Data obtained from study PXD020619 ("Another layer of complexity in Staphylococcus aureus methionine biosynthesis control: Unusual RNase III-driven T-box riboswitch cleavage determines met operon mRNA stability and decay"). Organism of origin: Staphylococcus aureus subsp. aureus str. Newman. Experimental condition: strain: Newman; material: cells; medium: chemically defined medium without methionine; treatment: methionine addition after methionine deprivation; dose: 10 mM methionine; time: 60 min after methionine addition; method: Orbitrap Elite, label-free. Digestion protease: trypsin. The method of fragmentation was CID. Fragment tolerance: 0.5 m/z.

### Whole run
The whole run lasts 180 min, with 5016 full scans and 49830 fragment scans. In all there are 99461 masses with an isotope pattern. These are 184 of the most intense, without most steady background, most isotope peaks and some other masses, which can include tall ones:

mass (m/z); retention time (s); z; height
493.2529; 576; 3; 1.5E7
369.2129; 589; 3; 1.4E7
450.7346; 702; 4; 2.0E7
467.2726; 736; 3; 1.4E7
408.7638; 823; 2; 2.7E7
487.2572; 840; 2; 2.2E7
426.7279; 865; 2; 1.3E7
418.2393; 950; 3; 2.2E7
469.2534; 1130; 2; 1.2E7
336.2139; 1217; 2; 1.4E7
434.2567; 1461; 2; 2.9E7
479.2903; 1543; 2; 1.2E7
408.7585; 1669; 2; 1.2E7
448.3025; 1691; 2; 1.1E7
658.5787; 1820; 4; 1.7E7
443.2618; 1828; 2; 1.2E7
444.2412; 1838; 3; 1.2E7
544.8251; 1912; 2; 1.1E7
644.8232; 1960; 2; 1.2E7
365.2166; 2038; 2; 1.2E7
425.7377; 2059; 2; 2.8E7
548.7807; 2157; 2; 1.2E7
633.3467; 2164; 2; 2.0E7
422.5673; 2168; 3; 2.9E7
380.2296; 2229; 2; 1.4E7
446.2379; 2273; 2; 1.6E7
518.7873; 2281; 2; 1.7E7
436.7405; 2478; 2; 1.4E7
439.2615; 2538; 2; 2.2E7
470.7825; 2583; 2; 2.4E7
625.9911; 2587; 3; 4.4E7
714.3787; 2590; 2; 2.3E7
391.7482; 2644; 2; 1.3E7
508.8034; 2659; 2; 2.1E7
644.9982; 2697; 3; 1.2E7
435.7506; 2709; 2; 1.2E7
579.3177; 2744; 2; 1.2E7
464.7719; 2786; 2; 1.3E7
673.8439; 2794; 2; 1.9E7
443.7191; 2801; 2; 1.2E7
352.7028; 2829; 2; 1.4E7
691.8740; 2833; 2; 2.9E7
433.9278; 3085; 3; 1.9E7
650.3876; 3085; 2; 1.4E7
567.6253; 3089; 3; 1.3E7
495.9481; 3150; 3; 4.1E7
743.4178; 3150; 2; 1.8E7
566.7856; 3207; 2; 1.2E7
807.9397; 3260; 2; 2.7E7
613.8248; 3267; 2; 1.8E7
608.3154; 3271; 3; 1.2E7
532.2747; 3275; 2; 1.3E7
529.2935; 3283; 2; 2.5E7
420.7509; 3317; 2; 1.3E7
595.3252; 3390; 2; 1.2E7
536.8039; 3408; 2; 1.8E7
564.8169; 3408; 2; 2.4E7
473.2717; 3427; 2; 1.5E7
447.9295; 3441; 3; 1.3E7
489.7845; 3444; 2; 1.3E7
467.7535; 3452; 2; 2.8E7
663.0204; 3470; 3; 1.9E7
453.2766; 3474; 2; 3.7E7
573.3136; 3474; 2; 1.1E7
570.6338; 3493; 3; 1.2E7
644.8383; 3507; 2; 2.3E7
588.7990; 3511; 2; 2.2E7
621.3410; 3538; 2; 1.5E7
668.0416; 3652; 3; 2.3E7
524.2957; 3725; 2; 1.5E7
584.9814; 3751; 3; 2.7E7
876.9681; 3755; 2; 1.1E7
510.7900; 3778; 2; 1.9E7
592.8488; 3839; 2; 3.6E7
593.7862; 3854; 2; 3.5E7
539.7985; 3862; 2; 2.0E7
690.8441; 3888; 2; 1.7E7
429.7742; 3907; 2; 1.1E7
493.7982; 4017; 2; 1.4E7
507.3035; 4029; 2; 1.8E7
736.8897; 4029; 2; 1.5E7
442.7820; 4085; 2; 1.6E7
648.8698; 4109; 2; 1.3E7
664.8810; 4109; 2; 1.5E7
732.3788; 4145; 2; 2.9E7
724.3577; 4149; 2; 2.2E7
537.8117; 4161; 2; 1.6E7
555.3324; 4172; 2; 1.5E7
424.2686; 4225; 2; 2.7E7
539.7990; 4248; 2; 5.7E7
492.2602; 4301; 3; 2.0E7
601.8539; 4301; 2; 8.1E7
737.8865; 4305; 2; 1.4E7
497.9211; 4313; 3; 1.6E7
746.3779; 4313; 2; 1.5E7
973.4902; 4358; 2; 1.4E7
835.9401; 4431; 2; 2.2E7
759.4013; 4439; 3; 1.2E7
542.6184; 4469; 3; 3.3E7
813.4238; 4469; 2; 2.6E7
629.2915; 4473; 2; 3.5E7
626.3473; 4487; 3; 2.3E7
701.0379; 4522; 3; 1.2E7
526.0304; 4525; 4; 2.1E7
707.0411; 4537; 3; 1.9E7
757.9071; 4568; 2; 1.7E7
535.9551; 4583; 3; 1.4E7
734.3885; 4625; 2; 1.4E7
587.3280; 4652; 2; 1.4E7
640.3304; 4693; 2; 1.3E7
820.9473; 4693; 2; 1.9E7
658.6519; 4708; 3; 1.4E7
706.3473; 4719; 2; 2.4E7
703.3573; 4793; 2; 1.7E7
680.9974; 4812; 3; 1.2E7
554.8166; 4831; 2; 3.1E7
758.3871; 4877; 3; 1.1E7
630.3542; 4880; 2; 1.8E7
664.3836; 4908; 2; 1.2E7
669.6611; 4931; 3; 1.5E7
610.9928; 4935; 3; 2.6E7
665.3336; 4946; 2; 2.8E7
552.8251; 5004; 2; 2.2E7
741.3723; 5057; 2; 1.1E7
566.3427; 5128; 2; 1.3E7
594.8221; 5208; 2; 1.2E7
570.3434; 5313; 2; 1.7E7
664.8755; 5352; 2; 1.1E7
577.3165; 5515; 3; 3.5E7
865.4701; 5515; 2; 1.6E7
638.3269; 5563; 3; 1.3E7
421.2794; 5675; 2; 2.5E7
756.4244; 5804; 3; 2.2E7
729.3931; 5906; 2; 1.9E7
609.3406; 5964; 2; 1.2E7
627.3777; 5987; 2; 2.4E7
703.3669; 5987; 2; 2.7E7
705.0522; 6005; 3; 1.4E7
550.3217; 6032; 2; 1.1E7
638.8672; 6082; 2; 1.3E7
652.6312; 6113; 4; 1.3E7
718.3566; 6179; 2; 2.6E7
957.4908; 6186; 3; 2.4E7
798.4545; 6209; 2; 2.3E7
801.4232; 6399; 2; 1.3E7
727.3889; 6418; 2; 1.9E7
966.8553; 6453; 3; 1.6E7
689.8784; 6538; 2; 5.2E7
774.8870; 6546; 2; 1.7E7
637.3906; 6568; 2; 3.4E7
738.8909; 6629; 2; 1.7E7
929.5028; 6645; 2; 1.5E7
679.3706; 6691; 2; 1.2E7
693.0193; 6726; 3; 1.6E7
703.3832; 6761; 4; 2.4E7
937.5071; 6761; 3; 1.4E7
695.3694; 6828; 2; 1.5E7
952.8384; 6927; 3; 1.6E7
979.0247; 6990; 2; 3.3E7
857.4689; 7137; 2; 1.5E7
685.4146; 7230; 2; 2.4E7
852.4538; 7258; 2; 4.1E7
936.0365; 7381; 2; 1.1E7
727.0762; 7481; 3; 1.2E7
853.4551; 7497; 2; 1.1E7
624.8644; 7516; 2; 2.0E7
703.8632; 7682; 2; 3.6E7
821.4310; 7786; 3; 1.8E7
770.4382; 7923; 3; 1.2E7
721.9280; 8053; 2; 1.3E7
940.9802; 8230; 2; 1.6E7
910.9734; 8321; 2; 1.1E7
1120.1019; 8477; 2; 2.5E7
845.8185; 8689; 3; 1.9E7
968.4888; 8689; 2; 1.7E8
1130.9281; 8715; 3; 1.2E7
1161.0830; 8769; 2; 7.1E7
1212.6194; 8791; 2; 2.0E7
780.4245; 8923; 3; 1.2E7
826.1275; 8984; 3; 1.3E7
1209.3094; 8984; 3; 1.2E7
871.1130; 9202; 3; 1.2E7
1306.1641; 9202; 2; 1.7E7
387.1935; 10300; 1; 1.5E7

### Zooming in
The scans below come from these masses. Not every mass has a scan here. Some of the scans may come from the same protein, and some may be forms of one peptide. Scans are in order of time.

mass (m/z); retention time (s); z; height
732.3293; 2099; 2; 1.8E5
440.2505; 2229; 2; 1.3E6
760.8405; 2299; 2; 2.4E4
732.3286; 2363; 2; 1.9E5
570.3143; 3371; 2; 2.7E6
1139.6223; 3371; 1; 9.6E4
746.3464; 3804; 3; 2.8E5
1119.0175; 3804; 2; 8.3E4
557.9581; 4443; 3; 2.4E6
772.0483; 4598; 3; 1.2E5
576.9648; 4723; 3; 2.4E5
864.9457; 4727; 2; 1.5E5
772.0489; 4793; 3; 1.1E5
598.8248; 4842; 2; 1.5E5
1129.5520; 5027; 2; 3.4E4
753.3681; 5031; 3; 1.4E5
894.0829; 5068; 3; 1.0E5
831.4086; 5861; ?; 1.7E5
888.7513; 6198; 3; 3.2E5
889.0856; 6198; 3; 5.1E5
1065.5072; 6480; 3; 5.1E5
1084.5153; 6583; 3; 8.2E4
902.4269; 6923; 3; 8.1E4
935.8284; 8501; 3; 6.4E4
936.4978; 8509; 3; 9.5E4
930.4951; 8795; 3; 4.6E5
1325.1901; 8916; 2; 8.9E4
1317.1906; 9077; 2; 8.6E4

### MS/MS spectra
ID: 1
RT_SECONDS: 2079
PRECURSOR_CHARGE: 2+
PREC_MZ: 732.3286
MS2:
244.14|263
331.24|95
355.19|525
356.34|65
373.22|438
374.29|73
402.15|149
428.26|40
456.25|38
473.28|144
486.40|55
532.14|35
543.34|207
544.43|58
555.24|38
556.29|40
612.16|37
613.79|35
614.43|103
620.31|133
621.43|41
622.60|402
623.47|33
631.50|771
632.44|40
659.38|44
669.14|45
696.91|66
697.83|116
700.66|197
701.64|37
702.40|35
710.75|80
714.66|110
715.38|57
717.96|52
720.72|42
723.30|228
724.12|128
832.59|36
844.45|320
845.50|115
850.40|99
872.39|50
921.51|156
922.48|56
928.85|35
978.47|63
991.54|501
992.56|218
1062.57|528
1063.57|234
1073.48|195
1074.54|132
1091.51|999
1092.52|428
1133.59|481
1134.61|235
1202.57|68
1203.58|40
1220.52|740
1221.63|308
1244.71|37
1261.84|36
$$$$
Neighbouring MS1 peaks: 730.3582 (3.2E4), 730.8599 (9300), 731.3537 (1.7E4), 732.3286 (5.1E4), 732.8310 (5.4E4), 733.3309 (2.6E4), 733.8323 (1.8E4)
Peptide candidates:
* AMQAAM(ox)DDAGIEPK [firm, 99%]
From: 3-oxoacyl-[acyl-carrier-protein] synthase 2 (fabF, Q5TKS0)
Assigned peaks: y2 = 244.14; b3 = 331.24; y3 = 373.22; b4 = 402.15; b5-17 = 456.25; b5 = 473.28; y4 = 486.40; y5 = 543.34; y5 13C = 544.43; y6 = 614.43; b6 = 620.31; b6 13C = 621.43; y12^2 = 631.50; y13^2 = 696.91; precursor-18^2 = 723.30; y8 = 844.45; y8 13C = 845.50; b8 = 850.40; b9 = 921.51; b9 13C = 922.48; b10 = 978.47; y9 = 991.54; y9 13C = 992.56; y10 = 1062.57; y10 13C = 1063.57; b11-18 = 1073.48; b11-18 13C = 1074.54; b11 = 1091.51; b11 13C = 1092.52; y11 = 1133.59; y11 13C = 1134.61; b12-18 = 1202.57; b12 = 1220.52; b12 13C = 1221.63

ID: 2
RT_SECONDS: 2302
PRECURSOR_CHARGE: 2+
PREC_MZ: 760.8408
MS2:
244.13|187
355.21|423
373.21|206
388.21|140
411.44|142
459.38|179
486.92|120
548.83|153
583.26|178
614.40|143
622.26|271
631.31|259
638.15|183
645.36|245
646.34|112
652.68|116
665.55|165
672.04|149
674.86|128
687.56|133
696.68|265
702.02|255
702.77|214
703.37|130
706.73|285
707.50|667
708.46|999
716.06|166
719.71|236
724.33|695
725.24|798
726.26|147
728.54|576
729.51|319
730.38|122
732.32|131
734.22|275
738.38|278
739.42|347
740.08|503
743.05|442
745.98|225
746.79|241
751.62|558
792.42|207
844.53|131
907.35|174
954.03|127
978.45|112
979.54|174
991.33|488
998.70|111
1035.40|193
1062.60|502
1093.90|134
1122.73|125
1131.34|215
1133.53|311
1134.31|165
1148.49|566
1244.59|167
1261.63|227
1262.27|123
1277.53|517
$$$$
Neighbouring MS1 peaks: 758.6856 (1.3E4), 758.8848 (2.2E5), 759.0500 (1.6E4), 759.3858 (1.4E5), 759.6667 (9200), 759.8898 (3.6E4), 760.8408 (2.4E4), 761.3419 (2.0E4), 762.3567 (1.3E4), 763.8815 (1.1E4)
Relative to scan 1, the neutral mass is about 57.02 Da heavier. The peaks in common include scan 1's y2, y3, y6, y8, y9, y10, y11 and y12^2. Shifted by that mass: scan 1's b3 to 388.21, b4 to 459.38, b8 to 907.35, b9 to 978.45, b10 to 1035.40.
Peptide candidates:
* (cam)-AMQAAM(ox)DDAGIEPK [fair, 70%]
* none of these [speculative, 30%]
From: 3-oxoacyl-[acyl-carrier-protein] synthase 2 (fabF, Q5TKS0), if the peptide is right
Assigned peaks: y2 = 244.13; y3 = 373.21; b3 = 388.21; b4 = 459.38; y6 = 614.40; y12^2 = 631.31; precursor-18^2 = 751.62; b7 = 792.42; y8 = 844.53; b8 = 907.35; b9 = 978.45; y9 = 991.33; b10 = 1035.40; y10 = 1062.60; y11 = 1133.53; b11 = 1148.49; y12-17 = 1244.59; y12 = 1261.63; b12 = 1277.53

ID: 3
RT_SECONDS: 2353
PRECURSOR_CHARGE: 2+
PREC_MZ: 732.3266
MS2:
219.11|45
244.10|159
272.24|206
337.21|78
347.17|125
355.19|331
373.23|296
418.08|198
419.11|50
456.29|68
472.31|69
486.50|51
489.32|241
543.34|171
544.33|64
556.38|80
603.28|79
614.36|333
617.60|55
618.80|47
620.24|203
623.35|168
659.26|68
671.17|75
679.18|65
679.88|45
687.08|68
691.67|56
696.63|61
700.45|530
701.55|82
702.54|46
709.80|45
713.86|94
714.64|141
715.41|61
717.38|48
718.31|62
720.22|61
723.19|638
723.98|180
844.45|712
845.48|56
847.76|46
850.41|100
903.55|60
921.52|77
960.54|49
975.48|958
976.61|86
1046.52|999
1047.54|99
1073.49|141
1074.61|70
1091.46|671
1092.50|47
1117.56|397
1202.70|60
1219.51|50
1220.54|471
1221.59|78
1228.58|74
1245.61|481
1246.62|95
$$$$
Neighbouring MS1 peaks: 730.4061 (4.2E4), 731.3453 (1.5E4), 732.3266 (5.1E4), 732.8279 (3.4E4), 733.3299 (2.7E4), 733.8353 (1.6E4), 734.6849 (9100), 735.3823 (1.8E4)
The same precursor as scan 1, but 5 min later. A modification may sit on another residue here, which would move the fragments between the two sites. Shared peaks include scan 1's b9, b11, b12, y2, y3, y5, y6 and y8.
Peptide candidates:
* AM(ox)QAAMDDAGIEPK [firm, 99%]
From: 3-oxoacyl-[acyl-carrier-protein] synthase 2 (fabF, Q5TKS0)
Assigned peaks: b2 = 219.11; y2 = 244.10; b3 = 347.17; y3-18 = 355.19; y3 = 373.23; b4 = 418.08; b4 13C = 419.11; b5-17 = 472.31; b5 = 489.32; y5 = 543.34; y5 13C = 544.33; b6-17 = 603.28; y6 = 614.36; b6 = 620.24; y12^2 = 623.35; b7-18 = 717.38; b7-17 = 718.31; precursor-18^2 = 723.19; y8 = 844.45; y8 13C = 845.48; b8 = 850.41; b9 = 921.52; y9 = 975.48; y9 13C = 976.61; y10 = 1046.52; y10 13C = 1047.54; b11-18 = 1073.49; b11-18 13C = 1074.61; b11 = 1091.46; b11 13C = 1092.50; y11 = 1117.56; b12 = 1220.54; b12 13C = 1221.59; y12-17 = 1228.58; y12 = 1245.61; y12 13C = 1246.62

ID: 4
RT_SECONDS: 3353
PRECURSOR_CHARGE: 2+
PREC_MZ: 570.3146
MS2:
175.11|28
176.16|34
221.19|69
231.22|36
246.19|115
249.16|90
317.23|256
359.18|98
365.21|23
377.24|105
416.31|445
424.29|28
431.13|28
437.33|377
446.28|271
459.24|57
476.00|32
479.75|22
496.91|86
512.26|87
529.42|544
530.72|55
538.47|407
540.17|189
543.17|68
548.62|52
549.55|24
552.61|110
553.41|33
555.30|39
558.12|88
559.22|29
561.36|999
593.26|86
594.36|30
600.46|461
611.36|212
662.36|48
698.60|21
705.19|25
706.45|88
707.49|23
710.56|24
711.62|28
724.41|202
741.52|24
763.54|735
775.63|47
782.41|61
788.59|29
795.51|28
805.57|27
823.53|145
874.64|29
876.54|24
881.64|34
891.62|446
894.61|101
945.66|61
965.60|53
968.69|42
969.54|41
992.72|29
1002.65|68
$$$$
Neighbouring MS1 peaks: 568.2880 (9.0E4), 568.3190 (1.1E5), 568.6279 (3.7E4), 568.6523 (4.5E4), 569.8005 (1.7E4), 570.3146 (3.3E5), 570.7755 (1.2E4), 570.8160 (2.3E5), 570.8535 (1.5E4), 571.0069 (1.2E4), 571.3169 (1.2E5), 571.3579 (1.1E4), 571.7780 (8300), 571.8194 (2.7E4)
Peptide candidates:
* FTQYAIVAAR [firm, 99%]
From: 3-oxoacyl-[acyl-carrier-protein] synthase 2 (fabF, Q5TKS0)
Assigned peaks: y1 = 175.11; a2 = 221.19; b2-18 = 231.22; y2 = 246.19; b2 = 249.16; y3 = 317.23; b3-18 = 359.18; b3 = 377.24; y4 = 416.31; y8^2 = 446.28; y9^2 = 496.91; a4 = 512.26; y5 = 529.42; b4 = 540.17; precursor-18^2 = 561.36; b5-18 = 593.26; y6 = 600.46; b5 = 611.36; b6-18 = 706.45; b6 = 724.41; y7 = 763.54; a7 = 795.51; b7-18 = 805.57; b7 = 823.53; b8-18 = 876.54; y8 = 891.62; b8 = 894.61; b9 = 965.60; y9 = 992.72

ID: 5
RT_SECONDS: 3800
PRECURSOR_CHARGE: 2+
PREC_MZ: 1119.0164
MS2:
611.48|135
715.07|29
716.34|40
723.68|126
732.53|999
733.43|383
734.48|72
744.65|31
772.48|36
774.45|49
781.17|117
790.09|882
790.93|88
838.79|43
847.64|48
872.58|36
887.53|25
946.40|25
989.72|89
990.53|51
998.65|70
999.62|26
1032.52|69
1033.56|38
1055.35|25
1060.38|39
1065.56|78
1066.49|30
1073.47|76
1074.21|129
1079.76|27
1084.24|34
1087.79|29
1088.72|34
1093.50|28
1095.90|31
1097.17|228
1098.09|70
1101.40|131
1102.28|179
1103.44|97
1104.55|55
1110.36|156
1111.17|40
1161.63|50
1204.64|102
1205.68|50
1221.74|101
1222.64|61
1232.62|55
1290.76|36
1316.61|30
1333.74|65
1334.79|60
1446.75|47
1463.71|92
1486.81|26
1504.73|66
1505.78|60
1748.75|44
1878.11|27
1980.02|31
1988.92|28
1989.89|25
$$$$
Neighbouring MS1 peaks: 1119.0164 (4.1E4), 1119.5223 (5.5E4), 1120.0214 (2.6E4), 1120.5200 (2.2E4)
Peptide candidates:
* (cam)-ALSTNDDIETAC(cam)RPFQEGR [good, 85%]
* none of these [speculative, 15%]
From: 3-oxoacyl-[acyl-carrier-protein] synthase 2 (fabF, Q5TKS0)
Assigned peaks: y10^2 = 611.48; y6-17 = 716.34; y12-18^2 = 723.68; y12^2 = 732.53; b7 = 774.45; y13-18^2 = 781.17; y13^2 = 790.09; y14^2 = 847.64; y7-17 = 872.58; b8 = 887.53; y17-18^2 = 989.72; y8-17 = 1032.52; y8-17 13C = 1033.56; precursor-18^2 = 1110.36; y10-17 = 1204.64; y10-17 13C = 1205.68; y10 = 1221.74; y10 13C = 1222.64; y11-17 = 1333.74; y11-17 13C = 1334.79; y12-17 = 1446.75; y12 = 1463.71; b13-18 = 1486.81; b13 = 1504.73; b13 13C = 1505.78; b15 = 1748.75; b17-17 = 1988.92; b17-17 13C = 1989.89

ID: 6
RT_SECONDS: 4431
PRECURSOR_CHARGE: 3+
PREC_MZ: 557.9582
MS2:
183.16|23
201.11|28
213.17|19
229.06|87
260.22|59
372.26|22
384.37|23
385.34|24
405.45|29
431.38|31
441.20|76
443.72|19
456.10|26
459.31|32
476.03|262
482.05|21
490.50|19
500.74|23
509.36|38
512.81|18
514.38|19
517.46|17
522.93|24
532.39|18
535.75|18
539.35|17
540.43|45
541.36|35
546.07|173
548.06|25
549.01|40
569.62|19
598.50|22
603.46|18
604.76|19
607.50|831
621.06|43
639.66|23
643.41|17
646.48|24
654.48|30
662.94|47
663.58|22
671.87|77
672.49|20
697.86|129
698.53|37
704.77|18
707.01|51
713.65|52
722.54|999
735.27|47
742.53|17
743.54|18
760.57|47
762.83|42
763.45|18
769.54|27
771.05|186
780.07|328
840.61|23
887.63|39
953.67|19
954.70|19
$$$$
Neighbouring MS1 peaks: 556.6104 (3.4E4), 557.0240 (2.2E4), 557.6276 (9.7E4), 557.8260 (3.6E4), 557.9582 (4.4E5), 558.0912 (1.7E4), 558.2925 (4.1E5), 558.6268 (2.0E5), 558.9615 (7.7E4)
Peptide candidates:
* IDTEPYSVHLAGELK [firm, 99%]
From: 3-oxoacyl-[acyl-carrier-protein] synthase 2 (fabF, Q5TKS0)
Assigned peaks: a2 = 201.11; b2 = 229.06; y2 = 260.22; y3-17 = 372.26; y7^2 = 384.37; b4-18 = 441.20; b4 = 459.31; y13-18^3 = 476.03; y11^2 = 607.50; y12^2 = 671.87; b13-18^2 = 697.86; b13^2 = 707.01; y13^2 = 722.54; y14-18^2 = 771.05; y14^2 = 780.07

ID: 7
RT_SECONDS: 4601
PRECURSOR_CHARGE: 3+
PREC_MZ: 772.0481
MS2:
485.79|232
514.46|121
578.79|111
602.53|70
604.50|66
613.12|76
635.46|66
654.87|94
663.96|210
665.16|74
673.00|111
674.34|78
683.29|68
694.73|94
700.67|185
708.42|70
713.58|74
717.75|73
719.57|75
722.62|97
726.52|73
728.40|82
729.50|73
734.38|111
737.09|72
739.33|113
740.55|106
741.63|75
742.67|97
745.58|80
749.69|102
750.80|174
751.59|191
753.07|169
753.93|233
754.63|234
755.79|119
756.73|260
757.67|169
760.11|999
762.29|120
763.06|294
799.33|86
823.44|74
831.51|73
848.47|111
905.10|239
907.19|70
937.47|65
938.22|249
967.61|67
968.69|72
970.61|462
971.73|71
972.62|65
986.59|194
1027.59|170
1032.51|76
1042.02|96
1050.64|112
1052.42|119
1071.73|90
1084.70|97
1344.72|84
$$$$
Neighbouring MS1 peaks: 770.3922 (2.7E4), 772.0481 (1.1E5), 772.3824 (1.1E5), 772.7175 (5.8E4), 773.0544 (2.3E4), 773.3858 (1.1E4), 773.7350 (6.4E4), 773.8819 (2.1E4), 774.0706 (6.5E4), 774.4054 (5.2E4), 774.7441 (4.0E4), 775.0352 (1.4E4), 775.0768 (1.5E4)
Peptide candidates:
* DVQYLNAH(cam)GTSTPVGDLNEVK [fair, 70%]
* none of these [speculative, 30%]
From: 3-oxoacyl-[acyl-carrier-protein] synthase 2 (fabF, Q5TKS0), if the peptide is right
Assigned peaks: y9^2 = 485.79; b10^2 = 578.79; b12-18^2 = 663.96; b12^2 = 673.00; b15^2 = 799.33; y9 or b18^2 = 970.61; y18^2 = 986.59; y19^2 = 1050.64; y10 = 1071.73; b20^2 = 1084.70; b12 = 1344.72

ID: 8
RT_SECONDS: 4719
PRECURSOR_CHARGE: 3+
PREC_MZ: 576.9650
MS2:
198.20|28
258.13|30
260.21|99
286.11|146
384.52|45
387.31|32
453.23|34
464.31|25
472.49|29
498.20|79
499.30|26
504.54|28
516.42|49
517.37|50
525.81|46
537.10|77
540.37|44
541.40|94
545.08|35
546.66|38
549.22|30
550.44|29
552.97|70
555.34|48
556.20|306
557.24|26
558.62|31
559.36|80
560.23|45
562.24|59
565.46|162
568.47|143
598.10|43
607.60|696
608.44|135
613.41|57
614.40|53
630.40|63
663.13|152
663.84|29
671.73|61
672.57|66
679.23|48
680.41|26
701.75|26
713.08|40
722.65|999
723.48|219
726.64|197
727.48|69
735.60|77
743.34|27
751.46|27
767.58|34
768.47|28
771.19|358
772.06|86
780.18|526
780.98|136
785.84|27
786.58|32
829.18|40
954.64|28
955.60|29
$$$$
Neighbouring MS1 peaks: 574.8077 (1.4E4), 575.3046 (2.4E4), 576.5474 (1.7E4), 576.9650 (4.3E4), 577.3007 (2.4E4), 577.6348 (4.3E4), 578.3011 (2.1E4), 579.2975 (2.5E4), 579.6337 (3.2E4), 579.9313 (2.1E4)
Against scan 6, this peptide measures about 57.02 Da heavier. Recurring here: scan 6's y2, y11^2, y13^2 and y14^2. Shifted by that mass: scan 6's b2 to 286.11.
Peptide candidates:
* (cam)-IDTEPYSVHLAGELK [good, 85%]
* none of these [speculative, 15%]
From: 3-oxoacyl-[acyl-carrier-protein] synthase 2 (fabF, Q5TKS0)
Assigned peaks: a2 = 258.13; y2 = 260.21; b2 = 286.11; b3 = 387.31; b4-18 = 498.20; y5 = 517.37; b9-18^2 = 541.40; y11^2 = 607.60; y6 = 630.40; y12-18^2 = 663.13; y13^2 = 722.65; b13-18^2 = 726.64; y7 = 767.58; y14^2 = 780.18

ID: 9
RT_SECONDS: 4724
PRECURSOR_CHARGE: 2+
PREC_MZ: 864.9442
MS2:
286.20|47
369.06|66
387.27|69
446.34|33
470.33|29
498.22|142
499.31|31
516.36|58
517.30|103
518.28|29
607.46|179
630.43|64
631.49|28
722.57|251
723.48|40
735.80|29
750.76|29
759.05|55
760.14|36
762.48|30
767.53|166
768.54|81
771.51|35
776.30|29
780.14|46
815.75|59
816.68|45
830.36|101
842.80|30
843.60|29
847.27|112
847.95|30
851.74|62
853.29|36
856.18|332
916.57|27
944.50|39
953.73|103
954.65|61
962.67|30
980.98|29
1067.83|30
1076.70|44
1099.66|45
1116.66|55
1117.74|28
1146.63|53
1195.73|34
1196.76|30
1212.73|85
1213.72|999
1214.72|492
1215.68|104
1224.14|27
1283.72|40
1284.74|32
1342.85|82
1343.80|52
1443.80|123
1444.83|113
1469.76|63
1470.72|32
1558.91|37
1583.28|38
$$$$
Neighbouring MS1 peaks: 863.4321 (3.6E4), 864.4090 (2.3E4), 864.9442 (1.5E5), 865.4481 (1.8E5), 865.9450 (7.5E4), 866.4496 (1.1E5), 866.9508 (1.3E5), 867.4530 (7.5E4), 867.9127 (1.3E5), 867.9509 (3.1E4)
The same neutral mass as scan 8, at another charge and at about the same time. Shared peaks include scan 8's b2, b3, y5, y6, y7, y11^2, y13^2 and y14^2.
Peptide candidates:
* (cam)-IDTEPYSVHLAGELK [good, 85%]
* none of these [speculative, 15%]
From: 3-oxoacyl-[acyl-carrier-protein] synthase 2 (fabF, Q5TKS0)
Assigned peaks: b2 = 286.20; b3 = 387.27; y4 = 446.34; b4-18 = 498.22; b4 = 516.36; y5 = 517.30; y5 13C = 518.28; y11^2 = 607.46; y6 = 630.43; y6 13C = 631.49; y13^2 = 722.57; y7 = 767.53; y7 13C = 768.54; b6 = 776.30; y14^2 = 780.14; precursor-18^2 = 856.18; b8-18 = 944.50; y9 = 953.73; y9 13C = 954.65; b8 = 962.67; y10 = 1116.66; y10 13C = 1117.74; y11-18 = 1195.73; b10 = 1212.73; y11 = 1213.72; y11 13C = 1214.72; b11 = 1283.72; b11 13C = 1284.74; y12 = 1342.85; y12 13C = 1343.80; y13 = 1443.80; y13 13C = 1444.83; b13 = 1469.76; b13 13C = 1470.72; y14 = 1558.91

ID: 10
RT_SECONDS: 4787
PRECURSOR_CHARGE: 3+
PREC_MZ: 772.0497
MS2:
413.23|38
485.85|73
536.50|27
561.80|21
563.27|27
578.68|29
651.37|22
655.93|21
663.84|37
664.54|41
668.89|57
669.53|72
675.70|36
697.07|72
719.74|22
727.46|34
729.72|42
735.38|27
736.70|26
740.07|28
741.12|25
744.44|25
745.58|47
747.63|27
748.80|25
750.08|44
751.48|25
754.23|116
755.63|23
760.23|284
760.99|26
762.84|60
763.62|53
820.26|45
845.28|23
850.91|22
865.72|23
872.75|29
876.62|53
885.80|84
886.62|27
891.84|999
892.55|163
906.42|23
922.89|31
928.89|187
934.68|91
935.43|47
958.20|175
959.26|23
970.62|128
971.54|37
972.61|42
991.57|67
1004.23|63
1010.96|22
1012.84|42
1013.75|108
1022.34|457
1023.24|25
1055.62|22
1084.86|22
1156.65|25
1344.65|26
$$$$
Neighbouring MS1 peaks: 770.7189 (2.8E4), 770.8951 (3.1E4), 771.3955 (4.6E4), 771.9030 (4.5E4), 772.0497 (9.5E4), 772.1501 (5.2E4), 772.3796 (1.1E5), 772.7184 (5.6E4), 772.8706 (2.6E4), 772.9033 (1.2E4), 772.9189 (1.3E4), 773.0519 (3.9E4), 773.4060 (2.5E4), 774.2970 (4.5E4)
Peptide candidates:
* (cam)-DVQYLNAHGTSTPVGDLNEVK [fair, 65%]
* D(cam)VQYLNAHGTSTPVGDLNEVK [speculative, 5%]
* none of these [speculative, 30%]
From: 3-oxoacyl-[acyl-carrier-protein] synthase 2 (fabF, Q5TKS0), if the peptide is right
Assigned peaks (first sequence): y10^2 = 536.50; b4 = 563.27; y14^2 = 727.46; y15-18^2 or y15-17^2 = 754.23; y17^2 = 876.62; y18^2 = 958.20; y9 or b18^2 = 970.62; y19^2 = 1022.34; b9 = 1055.62; b10 = 1156.65; b12 = 1344.65

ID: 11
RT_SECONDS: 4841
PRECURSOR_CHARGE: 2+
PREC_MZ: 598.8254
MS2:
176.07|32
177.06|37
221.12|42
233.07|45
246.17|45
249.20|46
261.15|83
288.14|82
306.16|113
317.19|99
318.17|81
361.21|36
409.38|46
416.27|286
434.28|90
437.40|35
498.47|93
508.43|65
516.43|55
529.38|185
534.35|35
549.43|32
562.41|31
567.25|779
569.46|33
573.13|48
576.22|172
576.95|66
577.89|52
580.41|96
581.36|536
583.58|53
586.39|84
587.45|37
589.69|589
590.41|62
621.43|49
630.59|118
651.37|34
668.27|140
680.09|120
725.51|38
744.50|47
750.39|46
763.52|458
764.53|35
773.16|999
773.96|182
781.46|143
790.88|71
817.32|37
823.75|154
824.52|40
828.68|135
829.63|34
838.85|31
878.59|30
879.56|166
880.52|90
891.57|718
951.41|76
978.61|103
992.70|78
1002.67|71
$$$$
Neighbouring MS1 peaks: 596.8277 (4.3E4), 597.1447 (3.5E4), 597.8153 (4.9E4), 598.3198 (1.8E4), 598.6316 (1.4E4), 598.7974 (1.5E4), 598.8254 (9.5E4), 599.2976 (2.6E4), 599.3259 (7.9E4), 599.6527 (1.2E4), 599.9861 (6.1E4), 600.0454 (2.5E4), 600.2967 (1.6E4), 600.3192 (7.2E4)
Relative to scan 4, this peptide measures about 57.02 Da heavier. Recurring here: that scan's y2, y3, y5, y7, y8 and y9. Shifted by that mass: scan 4's b2 to 306.16, b3 to 434.28, b5 to 668.27, b6 to 781.46, b7 to 880.52.
Peptide candidates:
* (cam)-FTQYAIVAAR [fair, 75%]
* none of these [speculative, 25%]
From: 3-oxoacyl-[acyl-carrier-protein] synthase 2 (fabF, Q5TKS0), if the peptide is right
Assigned peaks: a1 = 177.06; y2 = 246.17; b2-18 = 288.14; b2 = 306.16; y3 = 317.19; y4 or b3-18 = 416.27; b3 = 434.28; y5 = 529.38; b4-17 = 580.41; precursor-18^2 = 589.69; b5-17 = 651.37; b5 = 668.27; y7 = 763.52; b6 = 781.46; b7 = 880.52; y8 = 891.57; b8 = 951.41; y9 = 992.70

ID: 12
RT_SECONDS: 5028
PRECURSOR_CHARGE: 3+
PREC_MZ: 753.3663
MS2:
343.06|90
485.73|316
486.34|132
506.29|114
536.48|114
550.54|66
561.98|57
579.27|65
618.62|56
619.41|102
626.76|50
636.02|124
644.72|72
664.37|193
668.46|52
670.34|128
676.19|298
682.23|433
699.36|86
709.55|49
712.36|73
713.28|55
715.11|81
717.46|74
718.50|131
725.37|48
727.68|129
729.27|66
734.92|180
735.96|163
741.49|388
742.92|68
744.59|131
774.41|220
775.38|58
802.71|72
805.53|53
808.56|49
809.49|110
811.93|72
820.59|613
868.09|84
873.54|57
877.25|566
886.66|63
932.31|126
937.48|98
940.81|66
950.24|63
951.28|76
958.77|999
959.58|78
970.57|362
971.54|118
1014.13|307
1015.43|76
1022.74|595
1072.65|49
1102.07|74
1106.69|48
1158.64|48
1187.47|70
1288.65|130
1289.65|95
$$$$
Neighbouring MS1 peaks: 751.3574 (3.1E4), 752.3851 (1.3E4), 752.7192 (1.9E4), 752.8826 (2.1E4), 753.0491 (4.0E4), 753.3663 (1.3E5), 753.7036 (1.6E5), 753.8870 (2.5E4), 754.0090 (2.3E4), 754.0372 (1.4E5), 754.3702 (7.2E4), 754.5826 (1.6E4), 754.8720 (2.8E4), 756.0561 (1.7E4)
Peptide candidates:
* DVQYLN(deam)AHGTSTPVGDLNEVK [good, 90%]
From: 3-oxoacyl-[acyl-carrier-protein] synthase 2 (fabF, Q5TKS0)
Assigned peaks: b3 = 343.06; y14^3 or y9^2 = 485.73; b4 = 506.29; y10^2 = 536.48; b5 = 619.41; b12-18^2 = 636.02; y19^3 = 682.23; y6-18 = 699.36; y20^3 = 715.11; y6 = 717.46; y14-18^2 = 718.50; y14^2 = 727.68; b14^2 = 742.92; y7 = 774.41; y7 13C = 775.38; b7 = 805.53; y16^2 = 820.59; y17-18^2 = 868.09; y8 = 873.54; y17^2 = 877.25; y18^2 = 958.77; y9 = 970.57; y9 13C = 971.54; y19^2 = 1022.74; y11 = 1158.64; b11 = 1187.47; b12 = 1288.65; b12 13C = 1289.65

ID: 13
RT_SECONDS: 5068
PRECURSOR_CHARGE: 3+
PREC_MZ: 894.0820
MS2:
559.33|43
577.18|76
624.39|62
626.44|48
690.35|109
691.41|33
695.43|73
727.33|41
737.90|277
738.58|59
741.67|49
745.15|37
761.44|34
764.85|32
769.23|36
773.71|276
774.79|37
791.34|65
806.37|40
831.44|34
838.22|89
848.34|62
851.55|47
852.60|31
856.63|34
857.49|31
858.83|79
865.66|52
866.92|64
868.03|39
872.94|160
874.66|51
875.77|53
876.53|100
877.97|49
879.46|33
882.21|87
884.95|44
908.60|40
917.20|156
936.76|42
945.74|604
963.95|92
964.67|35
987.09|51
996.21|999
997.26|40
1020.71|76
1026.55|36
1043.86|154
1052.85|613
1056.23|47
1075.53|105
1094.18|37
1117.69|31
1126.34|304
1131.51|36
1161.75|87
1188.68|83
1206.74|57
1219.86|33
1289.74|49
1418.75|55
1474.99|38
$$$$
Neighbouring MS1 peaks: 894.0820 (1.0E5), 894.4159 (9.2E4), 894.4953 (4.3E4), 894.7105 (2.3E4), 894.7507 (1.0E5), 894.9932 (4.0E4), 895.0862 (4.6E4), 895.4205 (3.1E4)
Peptide candidates:
* GDADAM(ox)ITGGTEAPITHM(ox)AIAGFSASR [firm, 99%]
From: 3-oxoacyl-[acyl-carrier-protein] synthase 2 (fabF, Q5TKS0)
Assigned peaks: b6 = 577.18; y6 = 624.39; b7 = 690.35; b7 13C = 691.41; y7 = 695.43; y14^2 = 737.90; y15^2 = 773.71; b8 = 791.34; y16^2 = 838.22; b9 = 848.34; y9 = 879.46; y18^2 = 917.20; y19^2 = 945.74; y20^2 = 996.21; y10 = 1026.55; y21^2 = 1052.85; y22^2 = 1126.34; y23^2 = 1161.75

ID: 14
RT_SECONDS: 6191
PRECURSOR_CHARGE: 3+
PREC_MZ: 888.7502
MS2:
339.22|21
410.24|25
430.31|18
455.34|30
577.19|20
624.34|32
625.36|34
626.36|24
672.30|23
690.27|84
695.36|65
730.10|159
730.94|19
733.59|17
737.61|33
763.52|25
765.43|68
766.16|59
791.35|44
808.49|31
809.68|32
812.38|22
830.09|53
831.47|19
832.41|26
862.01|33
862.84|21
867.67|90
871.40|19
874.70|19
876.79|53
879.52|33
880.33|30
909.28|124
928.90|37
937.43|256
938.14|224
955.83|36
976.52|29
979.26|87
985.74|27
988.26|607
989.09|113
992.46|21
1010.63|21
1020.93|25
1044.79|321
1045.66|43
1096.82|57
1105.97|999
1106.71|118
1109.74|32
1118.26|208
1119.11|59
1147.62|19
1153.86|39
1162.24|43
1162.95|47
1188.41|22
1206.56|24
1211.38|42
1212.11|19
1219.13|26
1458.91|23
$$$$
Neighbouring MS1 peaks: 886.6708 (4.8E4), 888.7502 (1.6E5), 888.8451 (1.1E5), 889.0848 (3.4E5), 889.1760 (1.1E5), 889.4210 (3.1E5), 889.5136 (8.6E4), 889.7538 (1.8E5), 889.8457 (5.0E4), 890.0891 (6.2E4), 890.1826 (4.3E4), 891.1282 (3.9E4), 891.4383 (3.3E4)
Compared with scan 13, the neutral mass is about 16.00 Da lighter. Recurring here: scan 13's b6, b7, b8, y6, y7 and y9. Moved by the same mass, divided by the ion's charge: scan 13's y10 to 1010.63, y14^2 to 730.10, y15^2 to 765.43, y16^2 to 830.09, y18^2 to 909.28.
Peptide candidates:
* GDADAM(ox)ITGGTEAPITHMAIAGFSASR [firm, 99%]
From: 3-oxoacyl-[acyl-carrier-protein] synthase 2 (fabF, Q5TKS0)
Assigned peaks: b6 = 577.19; y6 = 624.34; b7 = 690.27; y7 = 695.36; y14^2 = 730.10; y15^2 = 765.43; b8 = 791.35; y8 = 808.49; y16^2 = 830.09; y9 = 879.52; y18^2 = 909.28; y19^2 = 937.43; y20-18^2 = 979.26; b20^2 = 985.74; y20^2 = 988.26; y10-18 = 992.46; y10 = 1010.63; b21^2 = 1020.93; y21^2 = 1044.79; y22^2 = 1118.26; y11 = 1147.62; y23^2 = 1153.86; b13 = 1206.56; y24^2 = 1211.38; y14 = 1458.91

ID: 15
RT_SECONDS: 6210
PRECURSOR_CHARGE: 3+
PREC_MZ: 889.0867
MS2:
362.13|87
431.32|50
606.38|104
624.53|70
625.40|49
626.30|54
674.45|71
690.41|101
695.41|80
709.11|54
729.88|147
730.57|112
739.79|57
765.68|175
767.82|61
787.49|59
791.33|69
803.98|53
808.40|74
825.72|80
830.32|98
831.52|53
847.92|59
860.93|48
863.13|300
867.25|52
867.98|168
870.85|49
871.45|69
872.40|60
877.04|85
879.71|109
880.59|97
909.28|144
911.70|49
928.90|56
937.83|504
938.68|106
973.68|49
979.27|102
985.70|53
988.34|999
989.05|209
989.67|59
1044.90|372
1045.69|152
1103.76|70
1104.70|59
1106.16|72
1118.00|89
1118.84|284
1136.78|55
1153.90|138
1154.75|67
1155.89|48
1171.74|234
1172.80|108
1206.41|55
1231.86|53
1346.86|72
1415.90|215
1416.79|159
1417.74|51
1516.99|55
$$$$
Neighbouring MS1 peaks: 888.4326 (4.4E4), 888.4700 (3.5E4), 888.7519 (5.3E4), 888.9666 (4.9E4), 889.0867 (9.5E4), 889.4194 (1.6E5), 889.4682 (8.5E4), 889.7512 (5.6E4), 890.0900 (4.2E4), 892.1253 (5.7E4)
Peptide candidates:
* GDADAM(ox)ITGGTEAPITHMAIAGFSASR with an M+1 precursor [firm, 99%]
From: 3-oxoacyl-[acyl-carrier-protein] synthase 2 (fabF, Q5TKS0)
Assigned peaks: y6-18 or y18^3 = 606.38; y6 = 624.53; b7 = 690.41; y7 = 695.41; b15^2 = 709.11; y14^2 = 729.88; y15^2 = 765.68; b8 = 791.33; y8 = 808.40; y16^2 or b9-18 = 830.32; y9 = 879.71; y18^2 = 909.28; y19^2 = 937.83; y20-18^2 = 979.27; b20^2 = 985.70; y20^2 = 988.34; y21^2 = 1044.90; y22^2 = 1118.00; y23^2 = 1153.90; b13 = 1206.41

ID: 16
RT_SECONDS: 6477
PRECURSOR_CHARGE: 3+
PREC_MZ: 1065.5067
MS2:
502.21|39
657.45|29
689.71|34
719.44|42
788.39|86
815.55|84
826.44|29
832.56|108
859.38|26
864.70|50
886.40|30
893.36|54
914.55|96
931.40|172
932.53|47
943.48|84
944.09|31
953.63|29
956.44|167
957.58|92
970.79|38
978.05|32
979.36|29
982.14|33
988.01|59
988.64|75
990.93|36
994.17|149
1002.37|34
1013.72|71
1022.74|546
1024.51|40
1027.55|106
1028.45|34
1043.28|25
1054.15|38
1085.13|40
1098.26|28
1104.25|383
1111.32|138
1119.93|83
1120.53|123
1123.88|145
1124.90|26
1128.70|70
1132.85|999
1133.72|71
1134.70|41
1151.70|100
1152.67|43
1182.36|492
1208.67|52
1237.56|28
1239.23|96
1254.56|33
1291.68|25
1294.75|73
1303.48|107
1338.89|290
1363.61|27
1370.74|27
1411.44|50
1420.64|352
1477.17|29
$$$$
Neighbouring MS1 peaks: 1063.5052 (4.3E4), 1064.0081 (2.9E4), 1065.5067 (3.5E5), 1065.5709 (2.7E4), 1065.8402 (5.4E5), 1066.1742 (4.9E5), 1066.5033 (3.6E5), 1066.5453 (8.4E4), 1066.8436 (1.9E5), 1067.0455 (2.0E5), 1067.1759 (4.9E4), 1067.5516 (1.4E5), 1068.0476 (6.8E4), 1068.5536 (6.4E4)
Peptide candidates:
* GANIYAEIVGYGTTGDAYHITAPAPEGEGGSR [firm, 99%]
From: 3-oxoacyl-[acyl-carrier-protein] synthase 2 (fabF, Q5TKS0)
Assigned peaks: b5-17 = 502.21; b7 = 719.44; y8 = 788.39; b8-17 = 815.55; b8 = 832.56; y9 = 859.38; y17^2 = 864.70; b9-17 = 914.55; b9 = 931.40; b9 13C = 932.53; y19^2 = 943.48; y10 = 956.44; y10 13C = 957.58; b10 = 988.64; y20^2 = 994.17; y21^2 = 1022.74; y11 = 1027.55; y11 13C = 1028.45; y22^2 = 1104.25; b22-18^2 = 1111.32; b22^2 = 1120.53; y12 = 1128.70; y23^2 = 1132.85; b11 = 1151.70; b11 13C = 1152.67; y24^2 = 1182.36; b12 = 1208.67; b13-18 = 1291.68; y26^2 = 1303.48; y27^2 = 1338.89; y28^2 = 1420.64

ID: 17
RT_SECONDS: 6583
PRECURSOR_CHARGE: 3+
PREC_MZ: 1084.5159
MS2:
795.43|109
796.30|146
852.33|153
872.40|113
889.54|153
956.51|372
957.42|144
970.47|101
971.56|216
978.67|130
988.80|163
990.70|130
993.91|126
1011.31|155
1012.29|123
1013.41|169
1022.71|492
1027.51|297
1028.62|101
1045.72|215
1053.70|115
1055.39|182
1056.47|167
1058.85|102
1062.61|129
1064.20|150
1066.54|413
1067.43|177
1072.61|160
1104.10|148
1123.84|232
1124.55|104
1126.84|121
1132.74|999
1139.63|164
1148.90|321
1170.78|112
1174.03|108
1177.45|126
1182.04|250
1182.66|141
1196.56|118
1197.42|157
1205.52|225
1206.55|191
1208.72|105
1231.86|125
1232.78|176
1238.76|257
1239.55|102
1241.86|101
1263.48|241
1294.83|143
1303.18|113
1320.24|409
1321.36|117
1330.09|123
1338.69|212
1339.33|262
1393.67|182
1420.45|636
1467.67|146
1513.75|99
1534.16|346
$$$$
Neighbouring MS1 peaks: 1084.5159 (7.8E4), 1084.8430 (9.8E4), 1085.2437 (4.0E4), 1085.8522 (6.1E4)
Peptide candidates:
* (cam)-GANIYAEIVGYGTTGDAYHITAPAPEGEGGSR [tentative, 45%]
* none of these [tentative, 55%]
From: 3-oxoacyl-[acyl-carrier-protein] synthase 2 (fabF, Q5TKS0), if the peptide is right
Assigned peaks: b8 = 889.54; y10 = 956.51; y10 13C = 957.42; b9-17 = 971.56; y21^2 = 1022.71; y11 = 1027.51; y11 13C = 1028.62; b10 = 1045.72; b20^2 = 1062.61; y22^2 or b21-18^2 = 1104.10; y23^2 = 1132.74; b22^2 = 1148.90; y24^2 = 1182.04; b23^2 = 1197.42; b11 = 1208.72; b24^2 = 1232.78; y25^2 = 1238.76; y13 = 1241.86; y26^2 = 1303.18; y27^2 or a13 = 1338.69; y28^2 = 1420.45; y30^2 = 1534.16

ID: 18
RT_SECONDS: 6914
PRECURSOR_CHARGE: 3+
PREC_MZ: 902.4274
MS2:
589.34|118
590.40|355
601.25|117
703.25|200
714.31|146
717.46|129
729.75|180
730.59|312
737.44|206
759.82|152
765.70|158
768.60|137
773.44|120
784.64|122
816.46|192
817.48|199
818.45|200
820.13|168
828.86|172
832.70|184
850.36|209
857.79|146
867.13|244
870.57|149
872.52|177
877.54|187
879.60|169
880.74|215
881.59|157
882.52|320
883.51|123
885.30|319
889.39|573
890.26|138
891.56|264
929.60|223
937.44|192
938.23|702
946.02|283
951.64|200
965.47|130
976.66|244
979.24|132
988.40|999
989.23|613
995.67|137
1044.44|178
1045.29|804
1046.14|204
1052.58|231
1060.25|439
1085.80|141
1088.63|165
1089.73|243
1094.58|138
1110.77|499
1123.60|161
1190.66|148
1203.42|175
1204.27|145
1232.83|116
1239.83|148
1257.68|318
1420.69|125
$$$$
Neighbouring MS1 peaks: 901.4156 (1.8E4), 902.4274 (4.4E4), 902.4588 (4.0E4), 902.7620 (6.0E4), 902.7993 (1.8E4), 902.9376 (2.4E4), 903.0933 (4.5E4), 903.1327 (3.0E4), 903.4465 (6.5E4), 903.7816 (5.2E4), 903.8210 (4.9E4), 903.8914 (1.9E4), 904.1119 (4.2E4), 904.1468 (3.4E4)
Peptide candidates: unidentified

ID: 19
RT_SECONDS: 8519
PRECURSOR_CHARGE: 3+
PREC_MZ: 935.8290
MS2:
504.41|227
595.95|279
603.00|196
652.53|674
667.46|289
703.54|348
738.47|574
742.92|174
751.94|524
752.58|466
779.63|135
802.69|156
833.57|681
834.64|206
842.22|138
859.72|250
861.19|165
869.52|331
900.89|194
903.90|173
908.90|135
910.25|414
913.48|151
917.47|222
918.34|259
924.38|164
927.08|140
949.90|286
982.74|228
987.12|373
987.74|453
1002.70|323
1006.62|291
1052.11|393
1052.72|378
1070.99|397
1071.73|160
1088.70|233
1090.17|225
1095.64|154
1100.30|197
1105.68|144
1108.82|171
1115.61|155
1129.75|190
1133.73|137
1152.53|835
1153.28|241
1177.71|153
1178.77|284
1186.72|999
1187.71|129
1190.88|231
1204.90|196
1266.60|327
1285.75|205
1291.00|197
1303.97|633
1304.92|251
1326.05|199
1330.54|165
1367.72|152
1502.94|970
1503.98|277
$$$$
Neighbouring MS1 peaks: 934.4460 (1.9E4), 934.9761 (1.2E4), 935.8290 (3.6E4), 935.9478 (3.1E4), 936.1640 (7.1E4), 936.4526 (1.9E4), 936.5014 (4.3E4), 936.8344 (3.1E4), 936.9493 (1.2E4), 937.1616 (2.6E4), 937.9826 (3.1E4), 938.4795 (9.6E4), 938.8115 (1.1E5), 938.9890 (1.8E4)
Peptide candidates:
* RVSPFFVPM(ox)LIPDMATGQVSIDLGAK [good, 90%]
From: 3-oxoacyl-[acyl-carrier-protein] synthase 2 (fabF, Q5TKS0)
Assigned peaks: b10^2 = 595.95; b11^2 = 652.53; y7 = 703.54; y15^2 = 751.94; y8 = 802.69; b7 = 833.57; b7 13C = 834.64; b15^2 = 859.72; b16^2 = 910.25; y19^2 = 987.12; y10 = 987.74; b18^2 = 1002.70; b19^2 = 1052.11; y11-17 = 1071.73; y11 = 1088.70; b20^2 = 1095.64; b21^2 = 1152.53; b10 = 1190.88; b23^2 = 1266.60; b11-18 or b24-18^2 = 1285.75; y13 = 1291.00; b11 = 1303.97; b11 13C = 1304.92; b25^2 = 1330.54; y15 = 1502.94; y15 13C = 1503.98

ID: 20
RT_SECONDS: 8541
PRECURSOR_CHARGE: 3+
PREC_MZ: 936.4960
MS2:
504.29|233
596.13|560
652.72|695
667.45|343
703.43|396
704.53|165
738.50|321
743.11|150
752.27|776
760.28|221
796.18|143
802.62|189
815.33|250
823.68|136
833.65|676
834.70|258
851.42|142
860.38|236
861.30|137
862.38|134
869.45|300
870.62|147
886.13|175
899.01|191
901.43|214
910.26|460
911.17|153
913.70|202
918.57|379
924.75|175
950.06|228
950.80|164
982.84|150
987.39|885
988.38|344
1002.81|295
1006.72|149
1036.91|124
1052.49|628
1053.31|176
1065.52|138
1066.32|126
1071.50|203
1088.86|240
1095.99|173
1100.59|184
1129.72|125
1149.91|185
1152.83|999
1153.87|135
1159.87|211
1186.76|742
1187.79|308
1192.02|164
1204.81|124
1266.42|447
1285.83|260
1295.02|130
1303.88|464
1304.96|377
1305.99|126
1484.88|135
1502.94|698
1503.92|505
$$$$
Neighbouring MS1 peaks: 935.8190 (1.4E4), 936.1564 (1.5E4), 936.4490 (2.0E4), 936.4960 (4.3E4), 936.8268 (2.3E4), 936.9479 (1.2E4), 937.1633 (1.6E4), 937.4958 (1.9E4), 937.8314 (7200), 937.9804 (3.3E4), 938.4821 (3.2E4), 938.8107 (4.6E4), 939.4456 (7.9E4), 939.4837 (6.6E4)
Peptide candidates:
* RVSPFFVPM(ox)LIPDMATGQVSIDLGAK with an M+2 precursor [fair, 65%]
* RVSPFFVPM(ox)LIPDMATGQ(deam)VSIDLGAK with an M+1 precursor [speculative, 20%]
* none of these [speculative, 15%]
From: 3-oxoacyl-[acyl-carrier-protein] synthase 2 (fabF, Q5TKS0)
Assigned peaks (first sequence): b10^2 = 596.13; b11^2 = 652.72; y7 or y14^2 = 703.43; y15-18^2 = 743.11; y15^2 = 752.27; y8 = 802.62; b7 = 833.65; b7 13C = 834.70; b16^2 = 910.26; b8-17 or y9-17 = 913.70; y19^2 = 987.39; b18^2 = 1002.81; y20^2 = 1036.91; b19^2 = 1052.49; y11 = 1088.86; b20^2 = 1095.99; y12 = 1159.87; b23^2 = 1266.42; b11-18 or b24-18^2 = 1285.83; b24^2 = 1295.02; b11 = 1303.88; b11 13C = 1304.96; y15 = 1502.94; y15 13C = 1503.92

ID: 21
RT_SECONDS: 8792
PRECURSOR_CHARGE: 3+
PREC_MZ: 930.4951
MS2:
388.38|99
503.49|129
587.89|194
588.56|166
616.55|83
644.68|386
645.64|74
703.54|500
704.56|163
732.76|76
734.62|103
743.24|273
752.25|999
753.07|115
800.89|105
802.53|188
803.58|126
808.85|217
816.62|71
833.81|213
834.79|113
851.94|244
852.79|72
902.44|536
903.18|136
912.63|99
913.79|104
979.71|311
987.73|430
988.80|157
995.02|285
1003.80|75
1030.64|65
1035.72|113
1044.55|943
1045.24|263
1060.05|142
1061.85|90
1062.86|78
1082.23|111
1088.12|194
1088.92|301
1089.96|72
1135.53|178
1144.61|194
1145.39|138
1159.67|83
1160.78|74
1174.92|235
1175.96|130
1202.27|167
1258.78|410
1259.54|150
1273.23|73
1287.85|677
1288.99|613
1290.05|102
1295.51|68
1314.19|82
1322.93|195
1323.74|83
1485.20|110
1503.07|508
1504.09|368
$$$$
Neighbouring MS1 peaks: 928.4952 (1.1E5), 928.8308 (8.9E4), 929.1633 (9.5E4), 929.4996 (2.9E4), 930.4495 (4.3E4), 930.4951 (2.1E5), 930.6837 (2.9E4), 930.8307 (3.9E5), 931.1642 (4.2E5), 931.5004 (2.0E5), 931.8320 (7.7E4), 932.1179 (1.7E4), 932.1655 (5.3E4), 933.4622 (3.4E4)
Compared with scan 19, this peptide measures about 16.00 Da lighter. The peaks in common include scan 19's b7, y7, y8, y10, y11, y15 and y15^2. Shifted by that mass, divided by the ion's charge: scan 19's b10 to 1174.92, b10^2 to 587.89, b11 to 1287.85, b11^2 to 644.68, b15^2 to 851.94.
Peptide candidates:
* RVSPFFVPMLIPDMATGQVSIDLGAK [firm, 99%]
From: 3-oxoacyl-[acyl-carrier-protein] synthase 2 (fabF, Q5TKS0)
Assigned peaks: y4 = 388.38; y5 = 503.49; b10^2 = 587.89; y6 = 616.55; b11^2 = 644.68; y7 = 703.54; y7 13C = 704.56; b6 = 734.62; y15-18^2 = 743.24; y15^2 = 752.25; y8 = 802.53; y8 13C = 803.58; y16^2 = 808.85; b7 = 833.81; b7 13C = 834.79; b15^2 = 851.94; b16^2 = 902.44; b8-18 or y9-18 = 912.63; b8-17 or y9-17 = 913.79; y10 = 987.73; y10 13C = 988.80; b9 = 1061.85; y11 = 1088.92; y11 13C = 1089.96; b21-18^2 = 1135.53; y12 = 1159.67; y12 13C = 1160.78; b10 = 1174.92; b11 = 1287.85; b11 13C = 1288.99; y15 = 1503.07; y15 13C = 1504.09

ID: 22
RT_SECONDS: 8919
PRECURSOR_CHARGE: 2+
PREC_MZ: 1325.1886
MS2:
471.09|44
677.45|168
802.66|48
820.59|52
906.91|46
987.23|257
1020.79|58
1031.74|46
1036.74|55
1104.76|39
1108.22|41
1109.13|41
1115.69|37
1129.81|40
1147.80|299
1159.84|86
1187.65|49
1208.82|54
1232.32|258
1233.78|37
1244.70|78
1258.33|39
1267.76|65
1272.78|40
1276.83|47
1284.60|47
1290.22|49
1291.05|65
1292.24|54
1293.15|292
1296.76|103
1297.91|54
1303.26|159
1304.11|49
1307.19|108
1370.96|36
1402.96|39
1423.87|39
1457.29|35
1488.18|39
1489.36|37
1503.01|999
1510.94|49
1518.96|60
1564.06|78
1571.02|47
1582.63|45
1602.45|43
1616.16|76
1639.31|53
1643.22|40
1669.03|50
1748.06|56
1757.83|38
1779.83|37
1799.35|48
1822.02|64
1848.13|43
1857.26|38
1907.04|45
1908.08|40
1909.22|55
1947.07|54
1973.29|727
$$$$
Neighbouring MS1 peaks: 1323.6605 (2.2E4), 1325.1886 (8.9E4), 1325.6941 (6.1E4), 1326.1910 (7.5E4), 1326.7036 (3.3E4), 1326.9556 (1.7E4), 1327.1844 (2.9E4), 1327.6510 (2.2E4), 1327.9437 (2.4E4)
Relative to scan 19, this peptide measures about 156.10 Da lighter. Recurring here: that scan's y8, y13, y15 and y19^2. Moved by the same mass: scan 19's b7 to 677.45 (b6 here), b11 to 1147.80 (b10 here).
Peptide candidates:
* VSPFFVPM(ox)LIPDMATGQVSIDLGAK [good, 90%]
From: 3-oxoacyl-[acyl-carrier-protein] synthase 2 (fabF, Q5TKS0)
Assigned peaks: b6 = 677.45; y8 = 802.66; y19^2 = 987.23; y20^2 = 1036.74; b10-18 = 1129.81; b10 = 1147.80; y12 = 1159.84; y23^2 = 1232.32; b11 = 1244.70; y13-18 = 1272.78; y13 = 1291.05; y13 13C = 1292.24; y15 = 1503.01; y16 = 1616.16; b17 = 1848.13; b18 = 1947.07; y19 = 1973.29

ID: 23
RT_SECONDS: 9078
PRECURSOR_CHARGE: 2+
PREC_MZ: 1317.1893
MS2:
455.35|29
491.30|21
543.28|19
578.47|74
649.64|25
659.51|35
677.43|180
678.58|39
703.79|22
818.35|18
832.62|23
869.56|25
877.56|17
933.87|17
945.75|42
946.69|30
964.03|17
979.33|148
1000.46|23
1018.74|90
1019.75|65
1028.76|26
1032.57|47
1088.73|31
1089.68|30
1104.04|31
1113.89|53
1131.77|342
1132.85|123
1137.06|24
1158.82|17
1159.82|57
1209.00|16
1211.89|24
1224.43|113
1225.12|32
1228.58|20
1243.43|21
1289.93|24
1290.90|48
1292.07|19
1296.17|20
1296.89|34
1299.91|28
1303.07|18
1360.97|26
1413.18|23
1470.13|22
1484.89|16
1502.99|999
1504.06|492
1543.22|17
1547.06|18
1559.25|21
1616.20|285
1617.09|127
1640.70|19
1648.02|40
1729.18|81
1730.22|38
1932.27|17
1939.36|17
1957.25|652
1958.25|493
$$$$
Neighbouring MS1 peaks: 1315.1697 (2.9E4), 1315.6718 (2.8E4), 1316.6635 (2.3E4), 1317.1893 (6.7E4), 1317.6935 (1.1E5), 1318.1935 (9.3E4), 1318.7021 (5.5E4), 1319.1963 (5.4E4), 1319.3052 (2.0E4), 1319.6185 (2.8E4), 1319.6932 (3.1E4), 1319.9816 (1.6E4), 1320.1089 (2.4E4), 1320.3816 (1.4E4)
Compared with scan 22, this peptide measures about 16.00 Da lighter. Recurring here: that scan's b6, y12, y13, y15 and y16. Shifted by that mass, divided by the ion's charge: that scan's b10 to 1131.77, y19 to 1957.25, y19^2 to 979.33, y20^2 to 1028.76, y23^2 to 1224.43.
Peptide candidates:
* VSPFFVPMLIPDMATGQVSIDLGAK [good, 90%]
From: 3-oxoacyl-[acyl-carrier-protein] synthase 2 (fabF, Q5TKS0)
Assigned peaks: b5 = 578.47; a6 = 649.64; b6-18 = 659.51; b6 = 677.43; b6 13C = 678.58; y19^2 = 979.33; b9 = 1018.74; b9 13C = 1019.75; y20^2 = 1028.76; y11 = 1088.73; b10-18 = 1113.89; b10 = 1131.77; b10 13C = 1132.85; y12 = 1159.82; b11-17 = 1211.89; y23^2 = 1224.43; y13 = 1290.90; y13 13C = 1292.07; y15-18 = 1484.89; y15 = 1502.99; y15 13C = 1504.06; y16 = 1616.20; y16 13C = 1617.09; y17 = 1729.18; y17 13C = 1730.22; y19 = 1957.25; y19 13C = 1958.25

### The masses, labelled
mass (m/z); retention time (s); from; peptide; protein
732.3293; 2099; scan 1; AMQAAM(ox)DDAGIEPK; fabF
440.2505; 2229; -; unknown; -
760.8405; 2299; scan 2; (cam)-AMQAAM(ox)DDAGIEPK (uncertain); fabF, if the peptide is right
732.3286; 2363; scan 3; AM(ox)QAAMDDAGIEPK; fabF
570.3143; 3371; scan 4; FTQYAIVAAR; fabF
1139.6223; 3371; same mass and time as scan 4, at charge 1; FTQYAIVAAR; fabF
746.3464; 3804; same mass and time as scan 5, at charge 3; (cam)-ALSTNDDIETAC(cam)RPFQEGR; fabF
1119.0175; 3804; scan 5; (cam)-ALSTNDDIETAC(cam)RPFQEGR; fabF
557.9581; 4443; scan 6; IDTEPYSVHLAGELK; fabF
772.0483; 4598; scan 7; DVQYLNAH(cam)GTSTPVGDLNEVK (uncertain); fabF, if the peptide is right
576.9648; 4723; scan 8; (cam)-IDTEPYSVHLAGELK; fabF
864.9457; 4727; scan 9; (cam)-IDTEPYSVHLAGELK; fabF
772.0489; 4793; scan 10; (cam)-DVQYLNAHGTSTPVGDLNEVK (uncertain); fabF, if the peptide is right
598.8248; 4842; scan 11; (cam)-FTQYAIVAAR (uncertain); fabF, if the peptide is right
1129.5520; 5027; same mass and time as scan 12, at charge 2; DVQYLN(deam)AHGTSTPVGDLNEVK; fabF
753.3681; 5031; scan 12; DVQYLN(deam)AHGTSTPVGDLNEVK; fabF
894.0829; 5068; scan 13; GDADAM(ox)ITGGTEAPITHM(ox)AIAGFSASR; fabF
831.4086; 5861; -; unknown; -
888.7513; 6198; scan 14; GDADAM(ox)ITGGTEAPITHMAIAGFSASR; fabF
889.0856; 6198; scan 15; GDADAM(ox)ITGGTEAPITHMAIAGFSASR with an M+1 precursor; fabF
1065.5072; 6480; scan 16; GANIYAEIVGYGTTGDAYHITAPAPEGEGGSR; fabF
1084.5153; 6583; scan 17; (cam)-GANIYAEIVGYGTTGDAYHITAPAPEGEGGSR (only a guess); fabF, if the peptide is right
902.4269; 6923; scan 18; unknown; -
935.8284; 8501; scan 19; RVSPFFVPM(ox)LIPDMATGQVSIDLGAK; fabF
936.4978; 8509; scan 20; RVSPFFVPM(ox)LIPDMATGQVSIDLGAK with an M+2 precursor (uncertain); fabF
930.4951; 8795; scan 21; RVSPFFVPMLIPDMATGQVSIDLGAK; fabF
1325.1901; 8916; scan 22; VSPFFVPM(ox)LIPDMATGQVSIDLGAK; fabF
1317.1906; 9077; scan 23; VSPFFVPMLIPDMATGQVSIDLGAK; fabF

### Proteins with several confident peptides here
- Scans 1, 3, 4, 5, 6, 8, 9, 12, 13, 14, 15, 16, 19, 20, 21, 22 and 23: 9 peptides of 3-oxoacyl-[acyl-carrier-protein] synthase 2 (fabF, Q5TKS0). These scans cover residues 35-49, 68-77, 123-148, 175-220 and 244-310 of its 403 residues. Scans 2, 7, 10, 11 and 17 may belong here too.